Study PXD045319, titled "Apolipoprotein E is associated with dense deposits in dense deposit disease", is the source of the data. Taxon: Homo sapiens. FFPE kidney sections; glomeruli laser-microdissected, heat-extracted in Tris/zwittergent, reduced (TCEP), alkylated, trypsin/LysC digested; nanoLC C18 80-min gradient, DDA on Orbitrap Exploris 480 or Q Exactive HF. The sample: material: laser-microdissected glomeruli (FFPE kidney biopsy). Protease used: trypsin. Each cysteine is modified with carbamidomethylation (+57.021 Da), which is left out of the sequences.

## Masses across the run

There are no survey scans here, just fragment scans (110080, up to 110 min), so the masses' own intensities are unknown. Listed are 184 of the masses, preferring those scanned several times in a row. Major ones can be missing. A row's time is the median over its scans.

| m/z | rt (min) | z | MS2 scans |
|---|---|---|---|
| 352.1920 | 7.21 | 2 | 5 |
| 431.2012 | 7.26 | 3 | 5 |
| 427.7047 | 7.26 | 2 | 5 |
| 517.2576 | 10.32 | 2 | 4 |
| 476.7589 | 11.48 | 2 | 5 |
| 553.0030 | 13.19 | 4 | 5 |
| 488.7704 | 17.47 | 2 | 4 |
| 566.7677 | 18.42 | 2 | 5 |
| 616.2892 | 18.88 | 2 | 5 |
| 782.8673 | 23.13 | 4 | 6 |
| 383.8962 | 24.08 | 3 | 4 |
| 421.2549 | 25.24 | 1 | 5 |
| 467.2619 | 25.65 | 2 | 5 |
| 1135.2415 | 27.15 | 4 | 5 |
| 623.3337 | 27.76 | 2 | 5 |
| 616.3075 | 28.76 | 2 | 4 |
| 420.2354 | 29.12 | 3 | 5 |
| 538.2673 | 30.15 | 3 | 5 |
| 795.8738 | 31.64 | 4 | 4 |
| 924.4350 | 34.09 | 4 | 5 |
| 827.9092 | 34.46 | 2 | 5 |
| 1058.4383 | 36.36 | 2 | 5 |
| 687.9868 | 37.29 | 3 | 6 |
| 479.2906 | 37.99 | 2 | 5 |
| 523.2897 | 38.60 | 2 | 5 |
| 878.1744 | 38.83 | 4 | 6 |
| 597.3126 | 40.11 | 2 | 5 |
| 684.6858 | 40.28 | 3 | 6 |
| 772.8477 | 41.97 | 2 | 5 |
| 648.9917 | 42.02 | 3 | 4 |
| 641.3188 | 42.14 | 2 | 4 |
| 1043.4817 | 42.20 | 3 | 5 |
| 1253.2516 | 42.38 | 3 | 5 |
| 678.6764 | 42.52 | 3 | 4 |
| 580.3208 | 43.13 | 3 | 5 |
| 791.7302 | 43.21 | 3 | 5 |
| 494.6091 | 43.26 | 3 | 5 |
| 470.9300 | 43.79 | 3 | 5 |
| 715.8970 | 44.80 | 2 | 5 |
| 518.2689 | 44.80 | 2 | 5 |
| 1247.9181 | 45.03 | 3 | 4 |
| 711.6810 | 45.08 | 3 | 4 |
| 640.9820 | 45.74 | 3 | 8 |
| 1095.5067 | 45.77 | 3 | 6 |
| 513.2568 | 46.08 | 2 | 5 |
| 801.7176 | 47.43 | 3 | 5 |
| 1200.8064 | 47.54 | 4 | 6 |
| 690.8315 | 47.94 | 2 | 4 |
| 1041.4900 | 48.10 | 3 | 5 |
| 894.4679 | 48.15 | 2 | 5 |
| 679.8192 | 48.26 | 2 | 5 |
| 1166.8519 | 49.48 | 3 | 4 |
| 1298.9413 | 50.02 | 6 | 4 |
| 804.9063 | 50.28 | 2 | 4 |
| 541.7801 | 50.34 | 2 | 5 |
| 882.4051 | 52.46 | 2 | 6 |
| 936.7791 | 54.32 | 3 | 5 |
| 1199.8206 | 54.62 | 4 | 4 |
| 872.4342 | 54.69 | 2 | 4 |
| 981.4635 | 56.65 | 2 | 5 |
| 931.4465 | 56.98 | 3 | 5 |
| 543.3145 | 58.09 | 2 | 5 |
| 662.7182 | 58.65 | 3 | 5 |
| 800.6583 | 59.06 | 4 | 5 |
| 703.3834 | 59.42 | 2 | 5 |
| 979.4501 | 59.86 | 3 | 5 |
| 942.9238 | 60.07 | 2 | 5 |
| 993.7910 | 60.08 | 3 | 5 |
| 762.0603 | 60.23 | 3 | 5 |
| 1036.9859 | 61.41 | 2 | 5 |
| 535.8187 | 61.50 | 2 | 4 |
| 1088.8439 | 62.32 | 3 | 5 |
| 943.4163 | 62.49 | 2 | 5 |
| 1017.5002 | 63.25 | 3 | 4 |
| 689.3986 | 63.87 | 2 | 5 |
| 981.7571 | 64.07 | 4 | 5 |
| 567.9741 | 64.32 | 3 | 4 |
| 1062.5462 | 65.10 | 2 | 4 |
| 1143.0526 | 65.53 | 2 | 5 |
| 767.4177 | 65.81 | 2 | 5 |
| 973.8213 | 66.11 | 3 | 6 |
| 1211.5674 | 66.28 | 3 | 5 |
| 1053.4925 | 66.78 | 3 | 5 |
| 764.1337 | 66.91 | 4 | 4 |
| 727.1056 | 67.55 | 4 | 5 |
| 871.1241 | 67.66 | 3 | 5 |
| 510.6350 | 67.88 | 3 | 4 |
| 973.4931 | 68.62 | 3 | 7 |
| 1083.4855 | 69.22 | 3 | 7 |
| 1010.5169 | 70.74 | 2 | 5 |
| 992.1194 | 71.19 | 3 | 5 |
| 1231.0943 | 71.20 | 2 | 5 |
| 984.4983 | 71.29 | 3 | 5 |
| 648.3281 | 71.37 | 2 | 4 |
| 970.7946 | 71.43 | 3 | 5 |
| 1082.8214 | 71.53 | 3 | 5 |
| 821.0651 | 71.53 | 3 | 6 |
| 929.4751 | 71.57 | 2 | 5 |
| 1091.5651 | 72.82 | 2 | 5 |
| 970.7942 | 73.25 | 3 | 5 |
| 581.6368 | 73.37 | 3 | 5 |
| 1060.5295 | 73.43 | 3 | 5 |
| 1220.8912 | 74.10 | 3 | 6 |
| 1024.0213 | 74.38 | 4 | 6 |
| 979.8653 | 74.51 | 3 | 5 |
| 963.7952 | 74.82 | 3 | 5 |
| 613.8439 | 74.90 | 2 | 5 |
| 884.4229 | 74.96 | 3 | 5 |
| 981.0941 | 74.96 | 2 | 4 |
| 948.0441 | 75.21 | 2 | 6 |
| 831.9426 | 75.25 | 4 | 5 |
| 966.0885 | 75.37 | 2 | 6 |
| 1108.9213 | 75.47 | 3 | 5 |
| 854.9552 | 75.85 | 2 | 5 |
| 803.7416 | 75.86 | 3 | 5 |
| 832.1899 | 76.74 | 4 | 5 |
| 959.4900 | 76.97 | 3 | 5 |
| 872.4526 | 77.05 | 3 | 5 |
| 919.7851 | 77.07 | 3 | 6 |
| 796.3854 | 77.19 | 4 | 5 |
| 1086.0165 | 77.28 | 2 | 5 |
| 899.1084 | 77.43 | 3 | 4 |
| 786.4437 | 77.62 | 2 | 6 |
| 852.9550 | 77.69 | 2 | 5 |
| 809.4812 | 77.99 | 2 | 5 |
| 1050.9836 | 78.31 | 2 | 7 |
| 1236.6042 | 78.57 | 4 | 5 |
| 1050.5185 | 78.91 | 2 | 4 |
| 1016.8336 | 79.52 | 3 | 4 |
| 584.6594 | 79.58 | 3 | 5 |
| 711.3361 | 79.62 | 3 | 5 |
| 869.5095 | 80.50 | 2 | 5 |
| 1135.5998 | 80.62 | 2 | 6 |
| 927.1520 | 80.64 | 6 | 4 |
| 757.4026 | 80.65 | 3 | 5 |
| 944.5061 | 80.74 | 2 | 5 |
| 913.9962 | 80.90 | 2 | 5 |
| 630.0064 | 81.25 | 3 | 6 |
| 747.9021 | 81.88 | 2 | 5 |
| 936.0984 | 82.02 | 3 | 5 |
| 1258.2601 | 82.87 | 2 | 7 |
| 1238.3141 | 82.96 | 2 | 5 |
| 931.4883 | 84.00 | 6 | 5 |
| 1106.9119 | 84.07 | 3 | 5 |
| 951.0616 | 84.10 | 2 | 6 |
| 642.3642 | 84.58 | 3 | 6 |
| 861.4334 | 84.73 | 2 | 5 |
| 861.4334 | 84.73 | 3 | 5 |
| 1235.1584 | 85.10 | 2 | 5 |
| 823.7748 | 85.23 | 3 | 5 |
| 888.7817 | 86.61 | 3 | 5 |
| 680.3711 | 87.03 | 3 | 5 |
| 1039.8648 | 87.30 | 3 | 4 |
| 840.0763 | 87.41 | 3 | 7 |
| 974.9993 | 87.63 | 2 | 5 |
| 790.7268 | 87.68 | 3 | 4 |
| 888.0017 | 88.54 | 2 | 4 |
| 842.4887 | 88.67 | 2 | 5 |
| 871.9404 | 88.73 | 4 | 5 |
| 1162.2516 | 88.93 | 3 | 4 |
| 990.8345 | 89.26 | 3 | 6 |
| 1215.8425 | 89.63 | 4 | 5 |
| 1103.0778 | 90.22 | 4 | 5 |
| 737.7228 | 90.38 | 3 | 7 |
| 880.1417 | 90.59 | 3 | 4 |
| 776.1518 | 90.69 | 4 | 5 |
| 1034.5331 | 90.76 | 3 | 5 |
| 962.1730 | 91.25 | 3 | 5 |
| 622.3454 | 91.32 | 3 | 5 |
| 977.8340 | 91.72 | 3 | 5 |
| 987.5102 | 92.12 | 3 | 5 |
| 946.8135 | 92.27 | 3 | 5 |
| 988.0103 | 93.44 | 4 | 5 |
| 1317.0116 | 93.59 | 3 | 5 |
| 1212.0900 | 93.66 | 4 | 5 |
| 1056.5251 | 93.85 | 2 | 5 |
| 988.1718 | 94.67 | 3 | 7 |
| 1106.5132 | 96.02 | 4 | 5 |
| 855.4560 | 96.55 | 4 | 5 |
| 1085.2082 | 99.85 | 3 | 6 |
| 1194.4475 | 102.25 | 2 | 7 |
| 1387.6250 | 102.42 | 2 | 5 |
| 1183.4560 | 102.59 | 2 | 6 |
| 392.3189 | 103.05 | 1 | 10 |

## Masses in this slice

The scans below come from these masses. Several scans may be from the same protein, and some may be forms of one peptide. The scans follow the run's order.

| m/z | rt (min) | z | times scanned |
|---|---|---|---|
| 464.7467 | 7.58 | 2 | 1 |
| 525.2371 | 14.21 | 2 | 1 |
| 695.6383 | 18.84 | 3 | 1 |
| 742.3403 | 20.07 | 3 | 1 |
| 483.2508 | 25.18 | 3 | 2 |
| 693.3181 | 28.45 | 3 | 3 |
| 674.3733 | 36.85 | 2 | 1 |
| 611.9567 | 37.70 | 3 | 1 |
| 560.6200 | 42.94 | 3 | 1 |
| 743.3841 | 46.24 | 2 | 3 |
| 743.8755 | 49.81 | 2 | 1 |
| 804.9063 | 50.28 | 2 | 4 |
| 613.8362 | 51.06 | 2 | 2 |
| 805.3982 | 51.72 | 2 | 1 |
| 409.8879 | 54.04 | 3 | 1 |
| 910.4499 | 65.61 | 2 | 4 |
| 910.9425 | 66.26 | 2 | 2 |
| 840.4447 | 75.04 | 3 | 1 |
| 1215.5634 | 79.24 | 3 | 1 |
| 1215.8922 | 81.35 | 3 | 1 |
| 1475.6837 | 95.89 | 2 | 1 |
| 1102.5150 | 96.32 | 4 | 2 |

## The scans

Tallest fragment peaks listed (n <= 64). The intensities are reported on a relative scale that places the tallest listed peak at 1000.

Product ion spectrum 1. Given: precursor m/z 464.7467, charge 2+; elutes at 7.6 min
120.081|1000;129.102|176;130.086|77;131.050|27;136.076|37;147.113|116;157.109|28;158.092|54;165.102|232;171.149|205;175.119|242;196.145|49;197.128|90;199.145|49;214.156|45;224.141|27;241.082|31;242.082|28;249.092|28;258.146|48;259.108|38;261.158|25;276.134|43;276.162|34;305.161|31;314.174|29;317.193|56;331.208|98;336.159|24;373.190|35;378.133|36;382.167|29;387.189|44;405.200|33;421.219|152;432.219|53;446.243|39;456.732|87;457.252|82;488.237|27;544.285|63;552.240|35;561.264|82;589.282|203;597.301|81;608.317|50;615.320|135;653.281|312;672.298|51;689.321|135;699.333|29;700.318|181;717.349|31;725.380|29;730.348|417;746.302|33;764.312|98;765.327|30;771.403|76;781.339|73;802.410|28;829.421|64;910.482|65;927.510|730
Fragment assignments:
m/z 175.12: y1 +R
m/z 457.25: y4 +PGQ
m/z 544.29: y5 +S
m/z 615.32: y6 +A
m/z 730.35: y7 +D
m/z 829.42: y8 +V
m/z 199.15: b2 +VV
m/z 314.17: b3 +D
m/z 157.11: y1-H2O
m/z 158.09: y1-NH3
m/z 171.15: a2
Peptide call: VVDASPGQR (prob. 99%)
Source protein: Papilin (PAPLN, O95428)
Probably co-isolated: QLQEDAAR, charge 2, m/z 465.74; its peaks: y3 317.19, y4 432.22, y5 561.26, y6 689.32, y7 802.41

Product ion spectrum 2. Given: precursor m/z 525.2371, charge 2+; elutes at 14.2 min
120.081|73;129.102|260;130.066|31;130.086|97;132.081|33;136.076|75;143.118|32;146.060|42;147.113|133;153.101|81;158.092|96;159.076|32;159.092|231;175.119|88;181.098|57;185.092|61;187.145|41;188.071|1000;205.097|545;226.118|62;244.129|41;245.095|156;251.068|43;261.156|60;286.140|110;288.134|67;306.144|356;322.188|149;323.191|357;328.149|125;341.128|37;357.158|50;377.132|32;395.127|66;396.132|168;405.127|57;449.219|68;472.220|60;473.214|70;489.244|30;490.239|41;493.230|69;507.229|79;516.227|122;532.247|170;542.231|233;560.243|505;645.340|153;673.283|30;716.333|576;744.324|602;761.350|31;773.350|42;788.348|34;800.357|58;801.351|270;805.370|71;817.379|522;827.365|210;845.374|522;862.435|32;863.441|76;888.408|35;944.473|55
Fragment assignments:
m/z 147.11: y1 +K
m/z 261.16: y2 +N
m/z 449.22: y4 +GM
m/z 645.34: y6 +PV
m/z 805.37: y7 +C
m/z 245.10: b2 +PM(+15.99)
m/z 405.13: b3 +C
m/z 129.10: y1-H2O
m/z 130.09: y1-NH3
m/z 244.13: y2-NH3
m/z 788.35: y7-NH3
m/z 888.41: y8-CH4SO
m/z 181.10: b2-CH4SO
m/z 341.13: b3-CH4SO
m/z 377.13: a3
m/z 493.23: precursor-CH4SO(2+)
m/z 516.23: precursor-H2O(2+)
Peptide call: PM(+15.99)CPVGMNK (prob. 40%); else P(+15.99)MCPVGMNK (prob. 15%)
Too few site-determining ions to place the modification firmly.
Source protein: Collagen alpha-2(IV) chain (COL4A2, P08572), if the peptide is right

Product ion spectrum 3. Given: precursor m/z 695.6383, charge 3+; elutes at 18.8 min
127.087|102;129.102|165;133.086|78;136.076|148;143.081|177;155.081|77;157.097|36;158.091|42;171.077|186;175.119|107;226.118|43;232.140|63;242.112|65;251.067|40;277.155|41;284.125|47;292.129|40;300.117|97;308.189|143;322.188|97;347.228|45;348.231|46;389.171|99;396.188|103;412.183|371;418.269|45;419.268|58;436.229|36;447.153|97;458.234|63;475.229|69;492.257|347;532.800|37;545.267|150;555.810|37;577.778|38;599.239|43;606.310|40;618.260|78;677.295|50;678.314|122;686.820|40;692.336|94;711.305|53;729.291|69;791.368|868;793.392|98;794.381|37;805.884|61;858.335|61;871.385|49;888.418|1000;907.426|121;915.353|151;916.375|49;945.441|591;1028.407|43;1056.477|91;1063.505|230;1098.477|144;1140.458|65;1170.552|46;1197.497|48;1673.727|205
Fragment assignments:
m/z 175.12: y1 +R
m/z 322.19: y2 +F
m/z 492.26: y4 +P(+15.99)G
m/z 678.31: y6 +GE
m/z 791.37: y7 +P(+15.99)
m/z 396.19: y7(2+)
m/z 888.42: y8 +P
m/z 945.44: y9 +G
m/z 1170.55: y11 +PQ
m/z 1673.73: y16
m/z 171.08: b2 +GP(+15.99)
m/z 284.13: b3 +P(+15.99)
m/z 412.18: b5 +GA
m/z 711.31: b8 +P(+15.99)GE
m/z 858.34: b9 +M(+15.99)
m/z 915.35: b10 +G
m/z 1140.46: b12 +PQ
m/z 1197.50: b13 +G
m/z 158.09: y1-NH3
m/z 475.23: y4-NH3
m/z 871.39: y8-NH3
m/z 1056.48: y10-NH3
m/z 143.08: a2
m/z 127.09: internal GP-CO
m/z 155.08: internal GP
m/z 226.12: internal PQ
m/z 242.11: internal P(+15.99)GA
m/z 300.12: internal P(+15.99)GE
m/z 447.15: internal P(+15.99)GEM(+15.99)
Peptide call: GP(+15.99)P(+15.99)GAP(+15.99)GEM(+15.99)GPQGPP(+15.99)GEP(+15.99)GFR (prob. 70%)
Source protein: Collagen alpha-2(IV) chain (COL4A2, P08572), if the peptide is right

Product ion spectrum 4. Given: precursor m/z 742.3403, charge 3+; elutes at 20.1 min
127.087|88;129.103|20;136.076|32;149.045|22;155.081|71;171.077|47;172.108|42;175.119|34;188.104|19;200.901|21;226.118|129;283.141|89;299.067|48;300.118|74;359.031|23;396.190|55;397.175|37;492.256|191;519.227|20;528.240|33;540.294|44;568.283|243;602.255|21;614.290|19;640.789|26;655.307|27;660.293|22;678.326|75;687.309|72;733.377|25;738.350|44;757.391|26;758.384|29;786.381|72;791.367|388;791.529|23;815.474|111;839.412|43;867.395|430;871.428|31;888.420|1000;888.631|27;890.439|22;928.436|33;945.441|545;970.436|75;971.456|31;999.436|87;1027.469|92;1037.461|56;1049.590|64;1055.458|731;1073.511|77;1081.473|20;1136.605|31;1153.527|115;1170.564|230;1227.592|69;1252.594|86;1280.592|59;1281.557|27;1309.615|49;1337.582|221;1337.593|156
Fragment assignments:
m/z 175.12: y1 +R
m/z 492.26: y4 +P(+15.99)GF
m/z 678.33: y6 +GE
m/z 791.37: y7 +P(+15.99)
m/z 396.19: y7(2+)
m/z 888.42: y8 +P
m/z 945.44: y9 +G
m/z 1073.51: y10 +Q
m/z 1170.56: y11 +P
m/z 1227.59: y12 +G
m/z 614.29: y12(2+)
m/z 568.28: b6
m/z 738.35: b8 +P(+15.99)G
m/z 867.40: b9 +E
m/z 1055.46: b11 +MG
m/z 528.24: b11(2+)
m/z 640.79: b13(2+) +PQ
m/z 1337.59: b14 +G
m/z 1153.53: y11-NH3
m/z 1037.46: b11-H2O
m/z 519.23: b11-H2O(2+)
m/z 660.29: b14-H2O(2+)
m/z 1027.47: a11
m/z 127.09: internal GP-CO
m/z 155.08: internal GP
m/z 171.08: internal GP(+15.99)
m/z 226.12: internal PQ
m/z 283.14: internal GPQ
m/z 300.12: internal P(+15.99)GE
m/z 397.18: internal PP(+15.99)GE
Peptide call: RGP(+15.99)P(+15.99)GAP(+15.99)GEMGPQGPP(+15.99)GEP(+15.99)GFR (prob. 70%)
Source protein: Collagen alpha-2(IV) chain (COL4A2, P08572), if the peptide is right

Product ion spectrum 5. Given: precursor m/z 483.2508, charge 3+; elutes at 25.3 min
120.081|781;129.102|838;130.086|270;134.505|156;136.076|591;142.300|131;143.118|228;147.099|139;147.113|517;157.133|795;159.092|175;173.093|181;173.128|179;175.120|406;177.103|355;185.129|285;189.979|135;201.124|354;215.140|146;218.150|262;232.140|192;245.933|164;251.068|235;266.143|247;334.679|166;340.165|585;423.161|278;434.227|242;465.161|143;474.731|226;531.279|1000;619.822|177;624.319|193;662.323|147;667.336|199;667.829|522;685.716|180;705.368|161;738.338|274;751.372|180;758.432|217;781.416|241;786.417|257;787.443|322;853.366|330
Fragment assignments:
m/z 147.11: y1 +K
m/z 434.23: y4 +SE(+14.02)G
m/z 531.28: y5 +P
m/z 266.14: y5(2+)
m/z 662.32: y6 +M
m/z 624.32: y11(2+)
m/z 667.83: y12(2+) +S
m/z 201.12: b2 +IS
m/z 786.42: b7
m/z 129.10: y1-H2O
m/z 130.09: y1-NH3
m/z 173.13: a2
m/z 758.43: a7
m/z 120.08: F immonium
Peptide call: ISNRPAFMPSE(+14.02)GK (prob. 35%); else LSNRPAFMPSE(+14.02)GK (prob. 35%)
Leucine and isoleucine cannot be told apart here.
Source protein: Alpha-actinin-4 (ACTN4, O43707) (or a close relative), if the peptide is right

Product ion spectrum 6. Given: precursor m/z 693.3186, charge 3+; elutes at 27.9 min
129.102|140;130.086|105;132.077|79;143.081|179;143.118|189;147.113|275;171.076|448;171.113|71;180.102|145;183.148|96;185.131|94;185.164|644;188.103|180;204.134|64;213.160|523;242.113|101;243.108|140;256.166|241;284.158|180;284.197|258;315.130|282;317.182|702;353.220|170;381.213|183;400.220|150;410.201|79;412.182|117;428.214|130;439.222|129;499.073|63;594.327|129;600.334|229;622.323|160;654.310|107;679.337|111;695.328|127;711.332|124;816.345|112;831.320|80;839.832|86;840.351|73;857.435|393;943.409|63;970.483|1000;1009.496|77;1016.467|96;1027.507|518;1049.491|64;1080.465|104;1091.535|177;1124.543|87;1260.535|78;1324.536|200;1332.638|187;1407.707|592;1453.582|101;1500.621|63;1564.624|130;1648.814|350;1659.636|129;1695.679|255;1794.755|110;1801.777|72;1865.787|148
Fragment assignments:
m/z 147.11: y1 +K
m/z 439.22: y3 +YE
m/z 943.41: y7
m/z 1080.47: y8 +H
m/z 1324.54: y10 +N(+0.98)E
m/z 1453.58: y11 +E
m/z 1695.68: y13 +NQ
m/z 1794.76: y14 +V
m/z 1865.79: y15 +A
m/z 213.16: b2 +VL
m/z 284.20: b3 +A
m/z 129.10: y1-H2O
m/z 130.09: y1-NH3
m/z 1016.47: y8-CH4SO
m/z 1260.54: y10-CH4SO
m/z 1564.62: y12-NH3
m/z 839.83: y13-NH3(2+)
m/z 1801.78: y15-CH4SO
m/z 185.16: a2
Peptide call: VLAVNQEN(+0.98)EHLM(+15.99)EDYEK (prob. 95%)
Source protein: Alpha-actinin-4 (ACTN4, O43707)

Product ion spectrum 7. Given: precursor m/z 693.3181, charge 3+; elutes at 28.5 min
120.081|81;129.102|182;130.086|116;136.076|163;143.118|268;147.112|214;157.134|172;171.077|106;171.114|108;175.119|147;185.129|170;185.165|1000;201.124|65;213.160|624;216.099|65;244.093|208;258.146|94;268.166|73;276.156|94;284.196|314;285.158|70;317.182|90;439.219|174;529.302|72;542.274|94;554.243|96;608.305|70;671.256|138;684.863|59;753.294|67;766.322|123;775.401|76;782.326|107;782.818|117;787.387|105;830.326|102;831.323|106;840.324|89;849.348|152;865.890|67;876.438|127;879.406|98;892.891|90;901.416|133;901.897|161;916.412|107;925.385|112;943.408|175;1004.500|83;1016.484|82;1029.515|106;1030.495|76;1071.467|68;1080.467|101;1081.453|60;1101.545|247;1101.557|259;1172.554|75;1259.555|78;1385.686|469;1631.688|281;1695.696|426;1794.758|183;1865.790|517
Fragment assignments:
m/z 147.11: y1 +K
m/z 276.16: y2 +E
m/z 439.22: y3 +Y
m/z 554.24: y4 +D
m/z 830.33: y6 +M(+15.99)E
m/z 943.41: y7 +L
m/z 1080.47: y8 +H
m/z 1695.70: y13
m/z 1794.76: y14 +V
m/z 1865.79: y15 +A
m/z 213.16: b2 +VL
m/z 284.20: b3 +A
m/z 901.90: b15(2+)
m/z 129.10: y1-H2O
m/z 130.09: y1-NH3
m/z 258.15: y2-H2O
m/z 766.32: y6-CH4SO
m/z 879.41: y7-CH4SO
m/z 925.39: y7-H2O
m/z 1259.56: y10-CH4SO
m/z 782.33: y12-NH3(2+)
m/z 1631.69: y13-CH4SO
m/z 892.89: b15-H2O(2+)
m/z 185.17: a2
m/z 143.12: internal AV-CO
m/z 157.13: internal LA-CO
m/z 171.11: internal AV
m/z 185.13: internal LA
m/z 216.10: internal N(+0.98)Q-CO
m/z 244.09: internal N(+0.98)Q
m/z 136.08: Y immonium
m/z 831.32: y6 isotope
Peptide call: VLAVN(+0.98)QENEHLM(+15.99)EDYEK (prob. 40%); else VLAVNQEN(+0.98)EHLM(+15.99)EDYEK (prob. 30%); else VLAVNQ(+0.98)ENEHLM(+15.99)EDYEK (prob. 25%)
Too few site-determining ions to place the modification firmly.
Source protein: Alpha-actinin-4 (ACTN4, O43707)

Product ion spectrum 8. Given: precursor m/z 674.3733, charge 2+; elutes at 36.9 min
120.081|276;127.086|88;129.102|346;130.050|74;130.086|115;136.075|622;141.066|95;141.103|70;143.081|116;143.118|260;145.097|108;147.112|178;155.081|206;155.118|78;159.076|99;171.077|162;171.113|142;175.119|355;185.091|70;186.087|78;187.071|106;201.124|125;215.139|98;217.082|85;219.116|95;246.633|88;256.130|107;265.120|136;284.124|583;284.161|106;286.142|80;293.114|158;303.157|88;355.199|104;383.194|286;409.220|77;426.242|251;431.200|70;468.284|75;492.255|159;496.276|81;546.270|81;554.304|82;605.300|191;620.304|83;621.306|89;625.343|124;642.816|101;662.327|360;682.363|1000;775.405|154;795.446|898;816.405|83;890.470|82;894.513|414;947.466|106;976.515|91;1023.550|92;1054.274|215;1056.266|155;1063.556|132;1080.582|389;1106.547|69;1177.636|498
Fragment assignments:
m/z 175.12: y1 +R
m/z 426.24: y4 +PGP
m/z 554.30: y5 +Q
m/z 625.34: y6 +A
m/z 682.36: y7 +G
m/z 795.45: y8 +L
m/z 894.51: y9 +V
m/z 1023.55: y10 +E
m/z 1080.58: y11 +G
m/z 1177.64: y12 +P
m/z 171.11: b2 +GL
m/z 409.22: y4-NH3
m/z 1063.56: y11-NH3
m/z 143.12: a2
m/z 284.12: internal PGE
m/z 286.14: internal GEV
m/z 383.19: internal PGEV
m/z 496.28: internal PGEVL
Peptide call: GLPGEVLGAQPGPR (prob. 99%)
Source protein: Collagen alpha-2(IV) chain (COL4A2, P08572)

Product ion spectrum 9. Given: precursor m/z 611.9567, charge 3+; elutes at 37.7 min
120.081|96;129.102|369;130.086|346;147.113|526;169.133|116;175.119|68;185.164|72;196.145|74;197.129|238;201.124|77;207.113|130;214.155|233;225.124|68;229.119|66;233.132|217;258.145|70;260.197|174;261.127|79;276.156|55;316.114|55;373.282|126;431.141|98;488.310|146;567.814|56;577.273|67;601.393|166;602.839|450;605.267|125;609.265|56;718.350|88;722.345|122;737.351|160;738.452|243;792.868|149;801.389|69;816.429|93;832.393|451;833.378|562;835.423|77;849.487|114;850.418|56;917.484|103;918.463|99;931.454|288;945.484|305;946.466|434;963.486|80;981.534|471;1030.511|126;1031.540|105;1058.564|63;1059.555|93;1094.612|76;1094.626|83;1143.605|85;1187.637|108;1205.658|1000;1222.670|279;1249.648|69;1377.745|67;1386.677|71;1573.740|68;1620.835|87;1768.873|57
Fragment assignments:
m/z 147.11: y1 +K
m/z 276.16: y2 +E
m/z 816.43: y7
m/z 931.45: y8 +N(+0.98)
m/z 1030.51: y9 +V
m/z 1143.61: y10 +I
m/z 1573.74: y14
m/z 261.13: b2 +M(+15.99)L
m/z 722.35: b13(2+)
m/z 129.10: y1-H2O
m/z 130.09: y1-NH3
m/z 258.15: y2-H2O
m/z 197.13: b2-CH4SO
m/z 233.13: a2
Peptide call: M(+15.99)LDAEDIVN(+0.98)TARPDEK (prob. 98%)
Source protein: Alpha-actinin-4 (ACTN4, O43707)

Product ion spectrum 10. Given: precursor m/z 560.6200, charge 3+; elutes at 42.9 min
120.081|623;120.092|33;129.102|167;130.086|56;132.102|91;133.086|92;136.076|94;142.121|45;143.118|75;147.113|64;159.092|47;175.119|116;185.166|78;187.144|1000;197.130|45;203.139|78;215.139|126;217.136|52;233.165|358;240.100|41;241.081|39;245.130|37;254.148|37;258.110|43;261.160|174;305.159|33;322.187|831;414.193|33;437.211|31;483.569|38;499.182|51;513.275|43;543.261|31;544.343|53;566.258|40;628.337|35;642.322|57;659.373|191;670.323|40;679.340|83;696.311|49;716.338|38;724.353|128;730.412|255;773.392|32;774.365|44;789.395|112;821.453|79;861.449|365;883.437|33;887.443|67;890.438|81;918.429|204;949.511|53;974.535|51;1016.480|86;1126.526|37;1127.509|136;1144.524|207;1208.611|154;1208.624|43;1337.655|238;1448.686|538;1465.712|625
Fragment assignments:
m/z 175.12: y1 +R
m/z 322.19: y2 +F
m/z 437.21: y3 +D
m/z 566.26: y4 +E
m/z 679.34: y5 +L
m/z 821.45: y6 +K(+14.02)
m/z 949.51: y7 +Q
m/z 1208.61: y9 +MQ
m/z 1337.66: y10 +E
m/z 1465.71: y11 +Q
m/z 215.14: b2 +TI
m/z 305.16: y2-NH3
m/z 1448.69: y11-NH3
m/z 724.35: y11-H2O(2+)
m/z 197.13: b2-H2O
m/z 187.14: a2
m/z 240.10: internal QE-H2O
m/z 258.11: internal QE
m/z 120.08: F immonium
Peptide call: TIQEMQQK(+14.02)LEDFR (prob. 90%)
Source protein: Alpha-actinin-4 (ACTN4, O43707)

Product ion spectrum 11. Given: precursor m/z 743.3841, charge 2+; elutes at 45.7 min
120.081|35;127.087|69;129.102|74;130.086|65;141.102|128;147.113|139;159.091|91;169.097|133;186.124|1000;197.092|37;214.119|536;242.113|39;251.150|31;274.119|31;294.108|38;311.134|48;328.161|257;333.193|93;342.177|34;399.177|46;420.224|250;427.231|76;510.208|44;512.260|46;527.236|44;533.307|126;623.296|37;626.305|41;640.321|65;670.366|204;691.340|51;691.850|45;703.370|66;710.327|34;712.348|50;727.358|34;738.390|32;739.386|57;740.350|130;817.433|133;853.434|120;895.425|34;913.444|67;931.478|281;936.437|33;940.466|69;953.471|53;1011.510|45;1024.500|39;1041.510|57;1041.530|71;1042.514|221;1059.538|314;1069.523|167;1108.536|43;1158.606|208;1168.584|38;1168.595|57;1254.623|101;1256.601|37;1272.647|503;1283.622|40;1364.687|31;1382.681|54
Fragment assignments:
m/z 147.11: y1 +K
m/z 333.19: y2 +W
m/z 420.22: y3 +S
m/z 533.31: y4 +I
m/z 670.37: y5 +H
m/z 817.43: y6 +F
m/z 931.48: y7 +N
m/z 1059.54: y8 +Q
m/z 1158.61: y9 +V
m/z 1272.65: y10 +N
m/z 214.12: b2 +NV
m/z 328.16: b3 +N
m/z 427.23: b4 +V
m/z 129.10: y1-H2O
m/z 130.09: y1-NH3
m/z 1041.53: y8-H2O
m/z 1042.51: y8-NH3
m/z 197.09: b2-NH3
m/z 311.13: b3-NH3
m/z 936.44: b8-NH3
m/z 186.12: a2
m/z 251.15: internal HI
m/z 274.12: internal SW
m/z 342.18: internal NVQ
m/z 399.18: internal NFH
m/z 512.26: internal NFHI
m/z 527.24: internal QNFH
m/z 120.08: F immonium
m/z 159.09: W immonium
Peptide call: NVNVQNFHISWK (prob. 99%)
Source protein: Alpha-actinin-4 (ACTN4, O43707)

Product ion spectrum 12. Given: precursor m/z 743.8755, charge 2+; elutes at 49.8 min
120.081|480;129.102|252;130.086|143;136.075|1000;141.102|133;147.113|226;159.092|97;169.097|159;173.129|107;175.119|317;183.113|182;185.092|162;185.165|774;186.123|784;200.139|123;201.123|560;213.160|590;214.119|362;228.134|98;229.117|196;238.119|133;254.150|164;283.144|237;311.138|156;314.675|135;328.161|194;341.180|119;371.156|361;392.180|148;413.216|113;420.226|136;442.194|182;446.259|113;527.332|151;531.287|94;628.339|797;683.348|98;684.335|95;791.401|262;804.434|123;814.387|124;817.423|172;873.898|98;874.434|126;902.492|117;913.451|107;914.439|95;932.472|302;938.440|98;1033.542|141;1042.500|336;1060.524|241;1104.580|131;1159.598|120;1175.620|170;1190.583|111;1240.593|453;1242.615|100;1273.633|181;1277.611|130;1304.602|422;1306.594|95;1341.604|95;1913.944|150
Against scan 11, the neutral mass is about 0.98 Da heavier. Recurring here: that scan's b2, b3, y1, y3 and y6. Moved by the same mass: scan 11's y7 to 932.47, y8 to 1060.52, y9 to 1159.60, y10 to 1273.63.
Fragment assignments:
m/z 147.11: y1 +K
m/z 420.23: y3 +SW
m/z 817.42: y6 +FHI
m/z 932.47: y7 +N(+0.98)
m/z 1060.52: y8 +Q
m/z 1159.60: y9 +V
m/z 1273.63: y10 +N
m/z 214.12: b2 +NV
m/z 328.16: b3 +N
m/z 129.10: y1-H2O
m/z 130.09: y1-NH3
m/z 914.44: y7-H2O
m/z 1042.50: y8-H2O
m/z 311.14: b3-NH3
m/z 186.12: a2
m/z 120.08: F immonium
m/z 159.09: W immonium
Peptide call: NVNVQN(+0.98)FHISWK (prob. 90%); else NVNVQ(+0.98)NFHISWK (prob. 5%)
Too few site-determining ions to place the modification firmly.
Source protein: Alpha-actinin-4 (ACTN4, O43707)

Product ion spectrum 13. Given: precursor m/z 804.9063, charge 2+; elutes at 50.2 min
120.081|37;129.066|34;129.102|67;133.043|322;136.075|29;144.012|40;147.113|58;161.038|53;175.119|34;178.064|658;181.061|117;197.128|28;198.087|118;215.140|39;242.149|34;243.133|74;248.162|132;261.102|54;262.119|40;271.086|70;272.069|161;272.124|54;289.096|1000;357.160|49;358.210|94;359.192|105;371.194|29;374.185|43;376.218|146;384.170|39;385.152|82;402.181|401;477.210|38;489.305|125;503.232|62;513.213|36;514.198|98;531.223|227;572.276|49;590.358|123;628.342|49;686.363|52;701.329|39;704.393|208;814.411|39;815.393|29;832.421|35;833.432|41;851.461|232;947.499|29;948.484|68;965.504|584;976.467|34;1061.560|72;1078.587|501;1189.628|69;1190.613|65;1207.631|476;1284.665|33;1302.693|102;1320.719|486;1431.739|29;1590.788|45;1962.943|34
Fragment assignments:
m/z 147.11: y1 +K
m/z 248.16: y2 +T
m/z 376.22: y3 +Q
m/z 489.31: y4 +L
m/z 704.39: y6 +NT
m/z 851.46: y7 +F
m/z 965.50: y8 +N
m/z 1078.59: y9 +I
m/z 1207.63: y10 +E
m/z 1320.72: y11 +L
m/z 289.10: b2 +CQ
m/z 402.18: b3 +L
m/z 531.22: b4 +E
m/z 129.10: y1-H2O
m/z 358.21: y3-H2O
m/z 359.19: y3-NH3
m/z 947.50: y8-H2O
m/z 948.48: y8-NH3
m/z 1061.56: y9-NH3
m/z 1189.63: y10-H2O
m/z 1190.61: y10-NH3
m/z 1302.69: y11-H2O
m/z 1431.74: y12-NH3
m/z 271.09: b2-H2O
m/z 272.07: b2-NH3
m/z 384.17: b3-H2O
m/z 385.15: b3-NH3
m/z 513.21: b4-H2O
m/z 514.20: b4-NH3
m/z 133.04: a1
m/z 261.10: a2
m/z 374.19: a3
m/z 503.23: a4
m/z 197.13: internal TL-H2O
m/z 215.14: internal TL
m/z 242.15: internal QL
m/z 243.13: internal LE
m/z 262.12: internal NF
m/z 371.19: internal QLE
m/z 477.21: internal NFNT
m/z 120.08: F immonium
Peptide call: CQLEINFNTLQTK (prob. 99%)
Source protein: Alpha-actinin-4 (ACTN4, O43707) (or a close relative)

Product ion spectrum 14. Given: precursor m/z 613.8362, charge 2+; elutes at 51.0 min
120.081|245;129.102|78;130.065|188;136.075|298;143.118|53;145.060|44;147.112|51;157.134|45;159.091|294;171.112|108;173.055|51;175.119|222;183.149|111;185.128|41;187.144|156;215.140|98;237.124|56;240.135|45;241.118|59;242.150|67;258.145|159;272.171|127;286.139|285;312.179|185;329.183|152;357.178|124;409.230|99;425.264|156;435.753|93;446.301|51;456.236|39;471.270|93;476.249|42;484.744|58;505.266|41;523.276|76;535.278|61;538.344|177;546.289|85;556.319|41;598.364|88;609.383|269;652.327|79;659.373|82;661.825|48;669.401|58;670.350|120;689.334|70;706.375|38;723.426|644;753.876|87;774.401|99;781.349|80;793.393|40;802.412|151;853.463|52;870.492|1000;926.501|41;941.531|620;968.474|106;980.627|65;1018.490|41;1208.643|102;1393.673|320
Fragment assignments:
m/z 175.12: y1 +R
m/z 312.18: y2 +H
m/z 425.26: y3 +I
m/z 538.34: y4 +L
m/z 609.38: y5 +A
m/z 723.43: y6 +N
m/z 870.49: y7 +F
m/z 435.75: y7(2+)
m/z 941.53: y8 +A
m/z 471.27: y8(2+)
m/z 556.32: y10(2+) +GL
m/z 173.06: b2 +DG
m/z 286.14: b3 +L
m/z 357.18: b4 +A
m/z 689.33: b7 +FNA
m/z 802.41: b8 +L
m/z 853.46: y7-NH3
m/z 145.06: a2
m/z 258.15: a3
m/z 329.18: a4
m/z 143.12: internal GL-CO
m/z 157.13: internal LA-CO
m/z 171.11: internal GL
m/z 185.13: internal LA
m/z 242.15: internal GLA
m/z 120.08: F immonium
Peptide call: DGLAFNALIHR (prob. 99%)
Source protein: Alpha-actinin-4 (ACTN4, O43707) (or a close relative)

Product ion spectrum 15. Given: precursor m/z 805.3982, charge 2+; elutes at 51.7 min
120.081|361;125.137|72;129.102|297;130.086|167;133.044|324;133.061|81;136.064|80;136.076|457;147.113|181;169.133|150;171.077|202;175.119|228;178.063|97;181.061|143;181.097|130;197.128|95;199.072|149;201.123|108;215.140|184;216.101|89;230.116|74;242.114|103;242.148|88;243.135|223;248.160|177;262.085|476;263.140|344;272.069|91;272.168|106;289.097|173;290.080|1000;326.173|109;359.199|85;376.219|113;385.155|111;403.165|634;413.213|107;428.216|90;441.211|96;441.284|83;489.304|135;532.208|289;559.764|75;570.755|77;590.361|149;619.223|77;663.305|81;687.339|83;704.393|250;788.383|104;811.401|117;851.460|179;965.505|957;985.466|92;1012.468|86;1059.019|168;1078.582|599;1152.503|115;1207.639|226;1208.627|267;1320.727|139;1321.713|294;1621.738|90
Relative to scan 13, the neutral mass is about 0.98 Da heavier. Shared peaks include scan 13's y3, y4, y6, y7, y8, y9, y10 and y11. Shifted by that mass: scan 13's b2 to 290.08, b3 to 403.17, b4 to 532.21.
Fragment assignments:
m/z 147.11: y1 +K
m/z 248.16: y2 +T
m/z 376.22: y3 +Q
m/z 489.30: y4 +L
m/z 704.39: y6 +NT
m/z 851.46: y7 +F
m/z 965.51: y8 +N
m/z 1078.58: y9 +I
m/z 1207.64: y10 +E
m/z 1320.73: y11 +L
m/z 290.08: b2 +CQ(+0.98)
m/z 403.17: b3 +L
m/z 532.21: b4 +E
m/z 129.10: y1-H2O
m/z 130.09: y1-NH3
m/z 272.07: b2-H2O
m/z 385.16: b3-H2O
m/z 133.04: a1
m/z 262.09: a2
m/z 197.13: internal TL-H2O
m/z 215.14: internal TL
m/z 230.12: internal QT
m/z 242.15: internal LQ
m/z 243.14: internal Q(+0.98)L
m/z 120.08: F immonium
Peptide call: CQ(+0.98)LEINFNTLQTK (prob. 98%)
Source protein: Alpha-actinin-4 (ACTN4, O43707) (or a close relative)

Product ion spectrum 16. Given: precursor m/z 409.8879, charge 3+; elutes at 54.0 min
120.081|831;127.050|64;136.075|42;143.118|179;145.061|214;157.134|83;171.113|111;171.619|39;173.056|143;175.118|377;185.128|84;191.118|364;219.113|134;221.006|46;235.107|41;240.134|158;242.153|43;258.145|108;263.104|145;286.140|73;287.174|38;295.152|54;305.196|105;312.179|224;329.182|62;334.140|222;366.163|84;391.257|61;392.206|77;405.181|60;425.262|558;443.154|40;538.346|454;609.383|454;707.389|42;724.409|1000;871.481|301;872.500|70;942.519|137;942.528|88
Relative to scan 14, this peptide measures about 0.98 Da heavier. Recurring here: scan 14's b2, b3, y1, y2, y3, y4 and y5. Moved by the same mass: that scan's y6 to 724.41, y7 to 871.48, y8 to 942.52.
Fragment assignments:
m/z 175.12: y1 +R
m/z 312.18: y2 +H
m/z 425.26: y3 +I
m/z 538.35: y4 +L
m/z 609.38: y5 +A
m/z 305.20: y5(2+)
m/z 724.41: y6 +N(+0.98)
m/z 871.48: y7 +F
m/z 942.52: y8 +A
m/z 173.06: b2 +DG
m/z 286.14: b3 +L
m/z 295.15: y2-NH3
m/z 707.39: y6-NH3
m/z 145.06: a2
m/z 258.15: a3
m/z 143.12: internal GL-CO
m/z 157.13: internal LA-CO
m/z 171.11: internal GL
m/z 185.13: internal LA
m/z 191.12: internal AF-CO
m/z 219.11: internal AF
m/z 235.11: internal FN(+0.98)-CO
m/z 242.15: internal GLA
m/z 263.10: internal FN(+0.98)
m/z 334.14: internal AFN(+0.98)
m/z 405.18: internal AFN(+0.98)A
m/z 120.08: F immonium
Peptide call: DGLAFN(+0.98)ALIHR (prob. 99%)
Source protein: Alpha-actinin-4 (ACTN4, O43707) (or a close relative)

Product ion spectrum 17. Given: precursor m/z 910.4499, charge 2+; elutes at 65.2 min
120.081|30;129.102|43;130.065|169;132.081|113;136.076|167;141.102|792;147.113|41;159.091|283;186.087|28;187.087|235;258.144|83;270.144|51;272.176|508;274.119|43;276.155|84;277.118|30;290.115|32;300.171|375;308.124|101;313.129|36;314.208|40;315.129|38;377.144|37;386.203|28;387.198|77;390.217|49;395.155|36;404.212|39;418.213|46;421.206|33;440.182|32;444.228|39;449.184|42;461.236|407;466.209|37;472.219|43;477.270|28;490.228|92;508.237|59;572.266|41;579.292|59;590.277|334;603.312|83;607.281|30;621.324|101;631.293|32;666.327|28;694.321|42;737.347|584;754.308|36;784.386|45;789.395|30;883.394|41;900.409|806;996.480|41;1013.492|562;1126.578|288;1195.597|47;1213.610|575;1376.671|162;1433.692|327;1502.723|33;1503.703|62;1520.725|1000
Fragment assignments:
m/z 147.11: y1 +K
m/z 276.16: y2 +E
m/z 404.21: y3 +Q
m/z 461.24: y4 +G
m/z 590.28: y5 +E
m/z 737.35: y6 +F
m/z 900.41: y7 +Y
m/z 1013.49: y8 +L
m/z 1126.58: y9 +L
m/z 1213.61: y10 +S
m/z 1376.67: y11 +Y
m/z 1433.69: y12 +G
m/z 1520.73: y13 +S
m/z 300.17: b2 +LW
m/z 387.20: b3 +S
m/z 444.23: b4 +G
m/z 607.28: b5 +Y
m/z 694.32: b6 +S
m/z 129.10: y1-H2O
m/z 258.14: y2-H2O
m/z 386.20: y3-H2O
m/z 572.27: y5-H2O
m/z 1195.60: y10-H2O
m/z 1502.72: y13-H2O
m/z 1503.70: y13-NH3
m/z 789.40: b7-H2O
m/z 272.18: a2
m/z 579.29: a5
m/z 666.33: a6
m/z 186.09: internal GQ
m/z 274.12: internal WS
m/z 277.12: internal FE
m/z 290.12: internal SGY-H2O
m/z 308.12: internal SGY
m/z 314.21: internal SLL
m/z 315.13: internal EGQ
m/z 395.16: internal SGYS
m/z 421.21: internal GYSL
m/z 440.18: internal YFE
m/z 477.27: internal YSLL
m/z 120.08: F immonium
m/z 136.08: Y immonium
m/z 159.09: W immonium
Peptide call: LWSGYSLLYFEGQEK (prob. 99%)
Source protein: Collagen alpha-2(IV) chain (COL4A2, P08572)

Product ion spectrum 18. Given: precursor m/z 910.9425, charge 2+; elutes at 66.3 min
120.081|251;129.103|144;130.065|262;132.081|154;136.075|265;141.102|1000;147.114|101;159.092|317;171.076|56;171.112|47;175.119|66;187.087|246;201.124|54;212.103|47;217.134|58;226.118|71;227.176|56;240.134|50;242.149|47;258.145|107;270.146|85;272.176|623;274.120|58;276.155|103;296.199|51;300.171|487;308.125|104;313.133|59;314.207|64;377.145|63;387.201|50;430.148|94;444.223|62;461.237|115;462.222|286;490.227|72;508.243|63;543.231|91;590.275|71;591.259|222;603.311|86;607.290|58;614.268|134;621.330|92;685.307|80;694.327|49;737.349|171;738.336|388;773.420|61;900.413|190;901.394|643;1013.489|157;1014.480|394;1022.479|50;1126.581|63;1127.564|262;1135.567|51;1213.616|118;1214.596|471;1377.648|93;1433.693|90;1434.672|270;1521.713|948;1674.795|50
Relative to scan 17, this peptide measures about 0.99 Da heavier. Shared peaks include that scan's b2, b3, b4, b5, b6, y1 and y2. Moved by the same mass: scan 17's y4 to 462.22, y5 to 591.26, y6 to 738.34, y7 to 901.39, y8 to 1014.48.
Fragment assignments:
m/z 147.11: y1 +K
m/z 276.16: y2 +E
m/z 462.22: y4 +GQ(+0.98)
m/z 591.26: y5 +E
m/z 738.34: y6 +F
m/z 901.39: y7 +Y
m/z 1014.48: y8 +L
m/z 1127.56: y9 +L
m/z 1214.60: y10 +S
m/z 1377.65: y11 +Y
m/z 1434.67: y12 +G
m/z 1521.71: y13 +S
m/z 300.17: b2 +LW
m/z 387.20: b3 +S
m/z 444.22: b4 +G
m/z 607.29: b5 +Y
m/z 694.33: b6 +S
m/z 1674.80: b14
m/z 129.10: y1-H2O
m/z 258.15: y2-H2O
m/z 272.18: a2
m/z 201.12: internal SL
m/z 227.18: internal LL
m/z 274.12: internal WS
m/z 296.20: internal SLL-H2O
m/z 308.13: internal SGY
m/z 314.21: internal SLL
m/z 120.08: F immonium
m/z 136.08: Y immonium
m/z 159.09: W immonium
Peptide call: LWSGYSLLYFEGQ(+0.98)EK (prob. 95%)
Source protein: Collagen alpha-2(IV) chain (COL4A2, P08572)

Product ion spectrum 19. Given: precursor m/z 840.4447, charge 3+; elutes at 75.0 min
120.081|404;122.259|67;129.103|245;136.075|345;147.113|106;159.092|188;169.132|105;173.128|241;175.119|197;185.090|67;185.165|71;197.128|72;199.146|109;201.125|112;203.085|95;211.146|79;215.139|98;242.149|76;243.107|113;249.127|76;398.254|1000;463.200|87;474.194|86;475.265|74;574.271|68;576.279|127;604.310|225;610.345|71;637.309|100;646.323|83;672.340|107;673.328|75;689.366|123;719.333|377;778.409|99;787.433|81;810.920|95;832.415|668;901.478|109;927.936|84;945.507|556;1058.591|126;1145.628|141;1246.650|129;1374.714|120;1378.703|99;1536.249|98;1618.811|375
Fragment assignments:
m/z 175.12: y1 +R
m/z 475.27: y5
m/z 604.31: y6 +E
m/z 719.33: y7 +D
m/z 832.42: y8 +I
m/z 945.51: y9 +L
m/z 1058.59: y10 +I
m/z 1145.63: y11 +S
m/z 1246.65: y12 +T
m/z 1618.81: y16
m/z 463.20: b4
m/z 576.28: b5 +I
m/z 689.37: b6 +L
m/z 1374.71: b13
m/z 203.09: b2-H2O
m/z 672.34: b6-NH3
m/z 169.13: internal VP-CO
m/z 173.13: internal SI-CO
m/z 197.13: internal VP
m/z 201.13: internal SI
m/z 242.15: internal QI
m/z 136.08: Y immonium
Peptide call: GYNQILIVPM(+15.99)GATSILIDEAAASR (prob. 99%)
Source protein: Papilin (PAPLN, O95428)

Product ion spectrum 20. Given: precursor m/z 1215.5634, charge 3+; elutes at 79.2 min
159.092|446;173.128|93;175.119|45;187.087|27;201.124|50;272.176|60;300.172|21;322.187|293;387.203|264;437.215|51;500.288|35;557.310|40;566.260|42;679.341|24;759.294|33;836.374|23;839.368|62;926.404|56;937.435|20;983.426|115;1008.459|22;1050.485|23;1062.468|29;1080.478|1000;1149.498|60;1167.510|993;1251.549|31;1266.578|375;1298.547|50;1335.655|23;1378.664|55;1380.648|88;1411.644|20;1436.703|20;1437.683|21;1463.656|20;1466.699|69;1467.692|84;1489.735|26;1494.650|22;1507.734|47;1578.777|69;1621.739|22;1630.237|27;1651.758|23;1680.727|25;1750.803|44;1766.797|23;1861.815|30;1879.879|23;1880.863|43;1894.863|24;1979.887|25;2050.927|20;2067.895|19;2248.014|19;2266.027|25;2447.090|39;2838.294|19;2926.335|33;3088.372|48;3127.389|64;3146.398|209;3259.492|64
Fragment assignments:
m/z 175.12: y1 +R
m/z 322.19: y2 +F
m/z 437.22: y3 +D
m/z 566.26: y4 +E
m/z 679.34: y5 +L
m/z 839.37: y6 +C
m/z 926.40: y7 +S
m/z 983.43: y8 +G
m/z 1080.48: y9 +P
m/z 1167.51: y10 +S
m/z 1266.58: y11 +V
m/z 1466.70: y13 +SL
m/z 1894.86: y18
m/z 2447.09: y24
m/z 2838.29: y27 +FLM
m/z 3088.37: y29 +YS
m/z 201.12: b2 +SL
m/z 387.20: b3 +W
m/z 500.29: b4 +I
m/z 557.31: b5 +G
m/z 1335.66: b11
m/z 1436.70: b12 +T
m/z 1507.73: b13 +A
m/z 1578.78: b14 +A
m/z 1879.88: b17 +GDE
m/z 2050.93: b20 +GGG
m/z 2266.03: b22 +QS
m/z 1062.47: y9-H2O
m/z 1149.50: y10-H2O
m/z 3127.39: y30-H2O
m/z 1489.74: b13-H2O
m/z 2248.01: b22-H2O
m/z 173.13: a2
m/z 272.18: internal LW-CO
m/z 300.17: internal LW
m/z 159.09: W immonium
m/z 1467.69: y13 isotope
Peptide call: SLWIGYSFLMHTAAGDEGGGQSLVSPGSCLEDFR (prob. 99%)
Source protein: Collagen alpha-2(IV) chain (COL4A2, P08572)

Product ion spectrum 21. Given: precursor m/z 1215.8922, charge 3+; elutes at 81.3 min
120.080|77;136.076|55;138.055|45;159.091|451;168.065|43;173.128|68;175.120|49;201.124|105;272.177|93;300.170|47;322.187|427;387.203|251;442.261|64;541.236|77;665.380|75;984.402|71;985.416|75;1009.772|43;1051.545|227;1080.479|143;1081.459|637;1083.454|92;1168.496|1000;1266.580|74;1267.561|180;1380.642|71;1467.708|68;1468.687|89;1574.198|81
Fragment assignments: none
Peptide call: not identified

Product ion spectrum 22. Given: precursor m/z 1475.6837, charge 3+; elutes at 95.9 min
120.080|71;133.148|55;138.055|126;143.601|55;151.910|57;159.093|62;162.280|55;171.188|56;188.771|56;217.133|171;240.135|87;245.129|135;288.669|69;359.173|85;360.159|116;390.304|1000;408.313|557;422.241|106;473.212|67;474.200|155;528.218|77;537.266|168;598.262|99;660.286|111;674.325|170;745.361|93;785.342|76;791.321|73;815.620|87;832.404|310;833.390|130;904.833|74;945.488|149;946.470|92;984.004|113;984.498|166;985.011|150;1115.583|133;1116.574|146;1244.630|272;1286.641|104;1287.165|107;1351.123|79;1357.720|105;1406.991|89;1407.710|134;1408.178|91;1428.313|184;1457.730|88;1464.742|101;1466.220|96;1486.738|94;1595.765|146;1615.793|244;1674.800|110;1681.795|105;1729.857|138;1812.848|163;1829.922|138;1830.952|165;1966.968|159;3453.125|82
Fragment assignments:
m/z 422.24: y3 +QFK
m/z 537.27: y4 +D
m/z 674.33: y5 +H
m/z 745.36: y6 +A
m/z 832.40: y7 +S
m/z 945.49: y8 +I
m/z 1115.58: y10 +GL
m/z 1244.63: y11 +E
m/z 1357.72: y12 +I
m/z 1486.74: y13 +E
m/z 1615.79: y14 +E
m/z 1829.92: y16 +TI
m/z 1966.97: y17 +H
m/z 984.00: y17(2+)
m/z 1286.64: y22(2+)
m/z 1464.74: y25(2+) +DLQ
m/z 1681.80: y29(2+)
m/z 240.14: b3 +AAP
m/z 598.26: b6-NH3
m/z 359.17: internal PFN
m/z 473.21: internal PFNN
m/z 528.22: internal HDQF
m/z 120.08: F immonium
m/z 159.09: W immonium
m/z 984.50: y17(2+) isotope
Peptide call: AAPFNNWMESAM(+15.99)EDLQDMFIVHTIEEIEGLISAHDQFK picked at isotope +2 (prob. 60%); else AAPFNN(+0.98)WMESAM(+15.99)EDLQDMFIVHTIEEIEGLISAHDQFK picked at isotope +1 (prob. 10%); else AAPFNNWM(+15.99)ESAMEDLQDMFIVHTIEEIEGLISAHDQFK picked at isotope +2 (prob. 10%); else AAPFN(+0.98)NWMESAM(+15.99)EDLQDMFIVHTIEEIEGLISAHDQFK picked at isotope +1 (prob. 5%)
Source protein: Alpha-actinin-4 (ACTN4, O43707)

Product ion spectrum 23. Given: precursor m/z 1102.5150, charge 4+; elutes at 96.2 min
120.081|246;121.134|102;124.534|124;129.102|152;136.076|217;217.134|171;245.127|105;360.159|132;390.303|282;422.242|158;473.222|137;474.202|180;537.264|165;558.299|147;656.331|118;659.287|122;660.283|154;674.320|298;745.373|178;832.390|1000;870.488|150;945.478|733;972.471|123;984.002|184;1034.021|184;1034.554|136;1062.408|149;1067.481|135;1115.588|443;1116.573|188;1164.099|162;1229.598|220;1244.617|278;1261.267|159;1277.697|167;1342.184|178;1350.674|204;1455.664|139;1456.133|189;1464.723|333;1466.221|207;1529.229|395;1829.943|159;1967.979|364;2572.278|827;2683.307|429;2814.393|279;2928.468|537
Fragment assignments:
m/z 422.24: y3 +QFK
m/z 537.26: y4 +D
m/z 674.32: y5 +H
m/z 745.37: y6 +A
m/z 832.39: y7 +S
m/z 945.48: y8 +I
m/z 1115.59: y10 +GL
m/z 558.30: y10(2+)
m/z 1244.62: y11 +E
m/z 1829.94: y16
m/z 984.00: y17(2+) +H
m/z 656.33: y17(3+)
m/z 2572.28: y22
m/z 1350.67: y23(2+) +Q
m/z 2928.47: y25 +DL
m/z 1464.72: y25(2+)
m/z 1529.23: y26(2+) +E
m/z 129.10: y1-H2O
m/z 2683.31: y23-NH3
m/z 217.13: internal PF-CO
m/z 245.13: internal PF
m/z 473.22: internal TIEE
m/z 120.08: F immonium
Peptide call: AAPFNNWMESAMEDLQDMFIVHTIEEIEGLISAHDQFK (prob. 90%)
Source protein: Alpha-actinin-4 (ACTN4, O43707)

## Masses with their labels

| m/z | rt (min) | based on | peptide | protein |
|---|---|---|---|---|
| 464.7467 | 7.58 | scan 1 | VVDASPGQR | PAPLN |
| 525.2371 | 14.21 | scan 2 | PM(+15.99)CPVGMNK (only a guess) | COL4A2, if the peptide is right |
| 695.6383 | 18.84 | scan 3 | GP(+15.99)P(+15.99)GAP(+15.99)GEM(+15.99)GPQGPP(+15.99)GEP(+15.99)GFR (uncertain) | COL4A2, if the peptide is right |
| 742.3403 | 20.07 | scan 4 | RGP(+15.99)P(+15.99)GAP(+15.99)GEMGPQGPP(+15.99)GEP(+15.99)GFR (uncertain) | COL4A2, if the peptide is right |
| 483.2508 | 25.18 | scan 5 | ISNRPAFMPSE(+14.02)GK (only a guess) | ACTN4 (or a close relative), if the peptide is right |
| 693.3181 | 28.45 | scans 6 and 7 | VLAVNQEN(+0.98)EHLM(+15.99)EDYEK | ACTN4 |
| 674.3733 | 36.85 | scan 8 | GLPGEVLGAQPGPR | COL4A2 |
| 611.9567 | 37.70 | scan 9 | M(+15.99)LDAEDIVN(+0.98)TARPDEK | ACTN4 |
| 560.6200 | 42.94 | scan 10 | TIQEMQQK(+14.02)LEDFR | ACTN4 |
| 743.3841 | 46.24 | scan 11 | NVNVQNFHISWK | ACTN4 |
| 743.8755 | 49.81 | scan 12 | NVNVQN(+0.98)FHISWK (site uncertain) | ACTN4 |
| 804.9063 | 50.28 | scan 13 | CQLEINFNTLQTK | ACTN4 (or a close relative) |
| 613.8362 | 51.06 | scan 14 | DGLAFNALIHR | ACTN4 (or a close relative) |
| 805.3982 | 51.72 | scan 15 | CQ(+0.98)LEINFNTLQTK | ACTN4 (or a close relative) |
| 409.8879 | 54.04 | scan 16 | DGLAFN(+0.98)ALIHR | ACTN4 (or a close relative) |
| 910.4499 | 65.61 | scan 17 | LWSGYSLLYFEGQEK | COL4A2 |
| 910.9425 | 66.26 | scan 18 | LWSGYSLLYFEGQ(+0.98)EK | COL4A2 |
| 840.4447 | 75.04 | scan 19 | GYNQILIVPM(+15.99)GATSILIDEAAASR | PAPLN |
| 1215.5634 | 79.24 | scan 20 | SLWIGYSFLMHTAAGDEGGGQSLVSPGSCLEDFR | COL4A2 |
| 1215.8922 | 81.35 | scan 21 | not assigned | - |
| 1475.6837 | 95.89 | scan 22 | AAPFNNWMESAM(+15.99)EDLQDMFIVHTIEEIEGLISAHDQFK picked at isotope +2 (modification uncertain) | ACTN4 |
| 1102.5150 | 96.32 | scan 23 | AAPFNNWMESAMEDLQDMFIVHTIEEIEGLISAHDQFK | ACTN4 |

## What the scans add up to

- Scans 1 and 19: 2 peptides of Papilin (PAPLN, O95428). These scans cover residues 197-220 and 1052-1060 of its 1278 residues.
- Scans 6, 7, 9, 10, 11, 12, 13, 14, 15, 16, 22 and 23: 7 peptides of Alpha-actinin-4 (ACTN4, O43707). These scans cover residues 182-204, 240-255, 284-300, 324-336, 351-363 and 537-574 of its 911 residues. 2 of the peptides could also come from a close relative. Scan 5 may belong here too.
- Scans 8, 17, 18 and 20: 3 peptides of Collagen alpha-2(IV) chain (COL4A2, P08572). These scans cover residues 771-784, 1511-1525 and 1618-1651 of its 1712 residues. Scans 2, 3 and 4 may belong here too.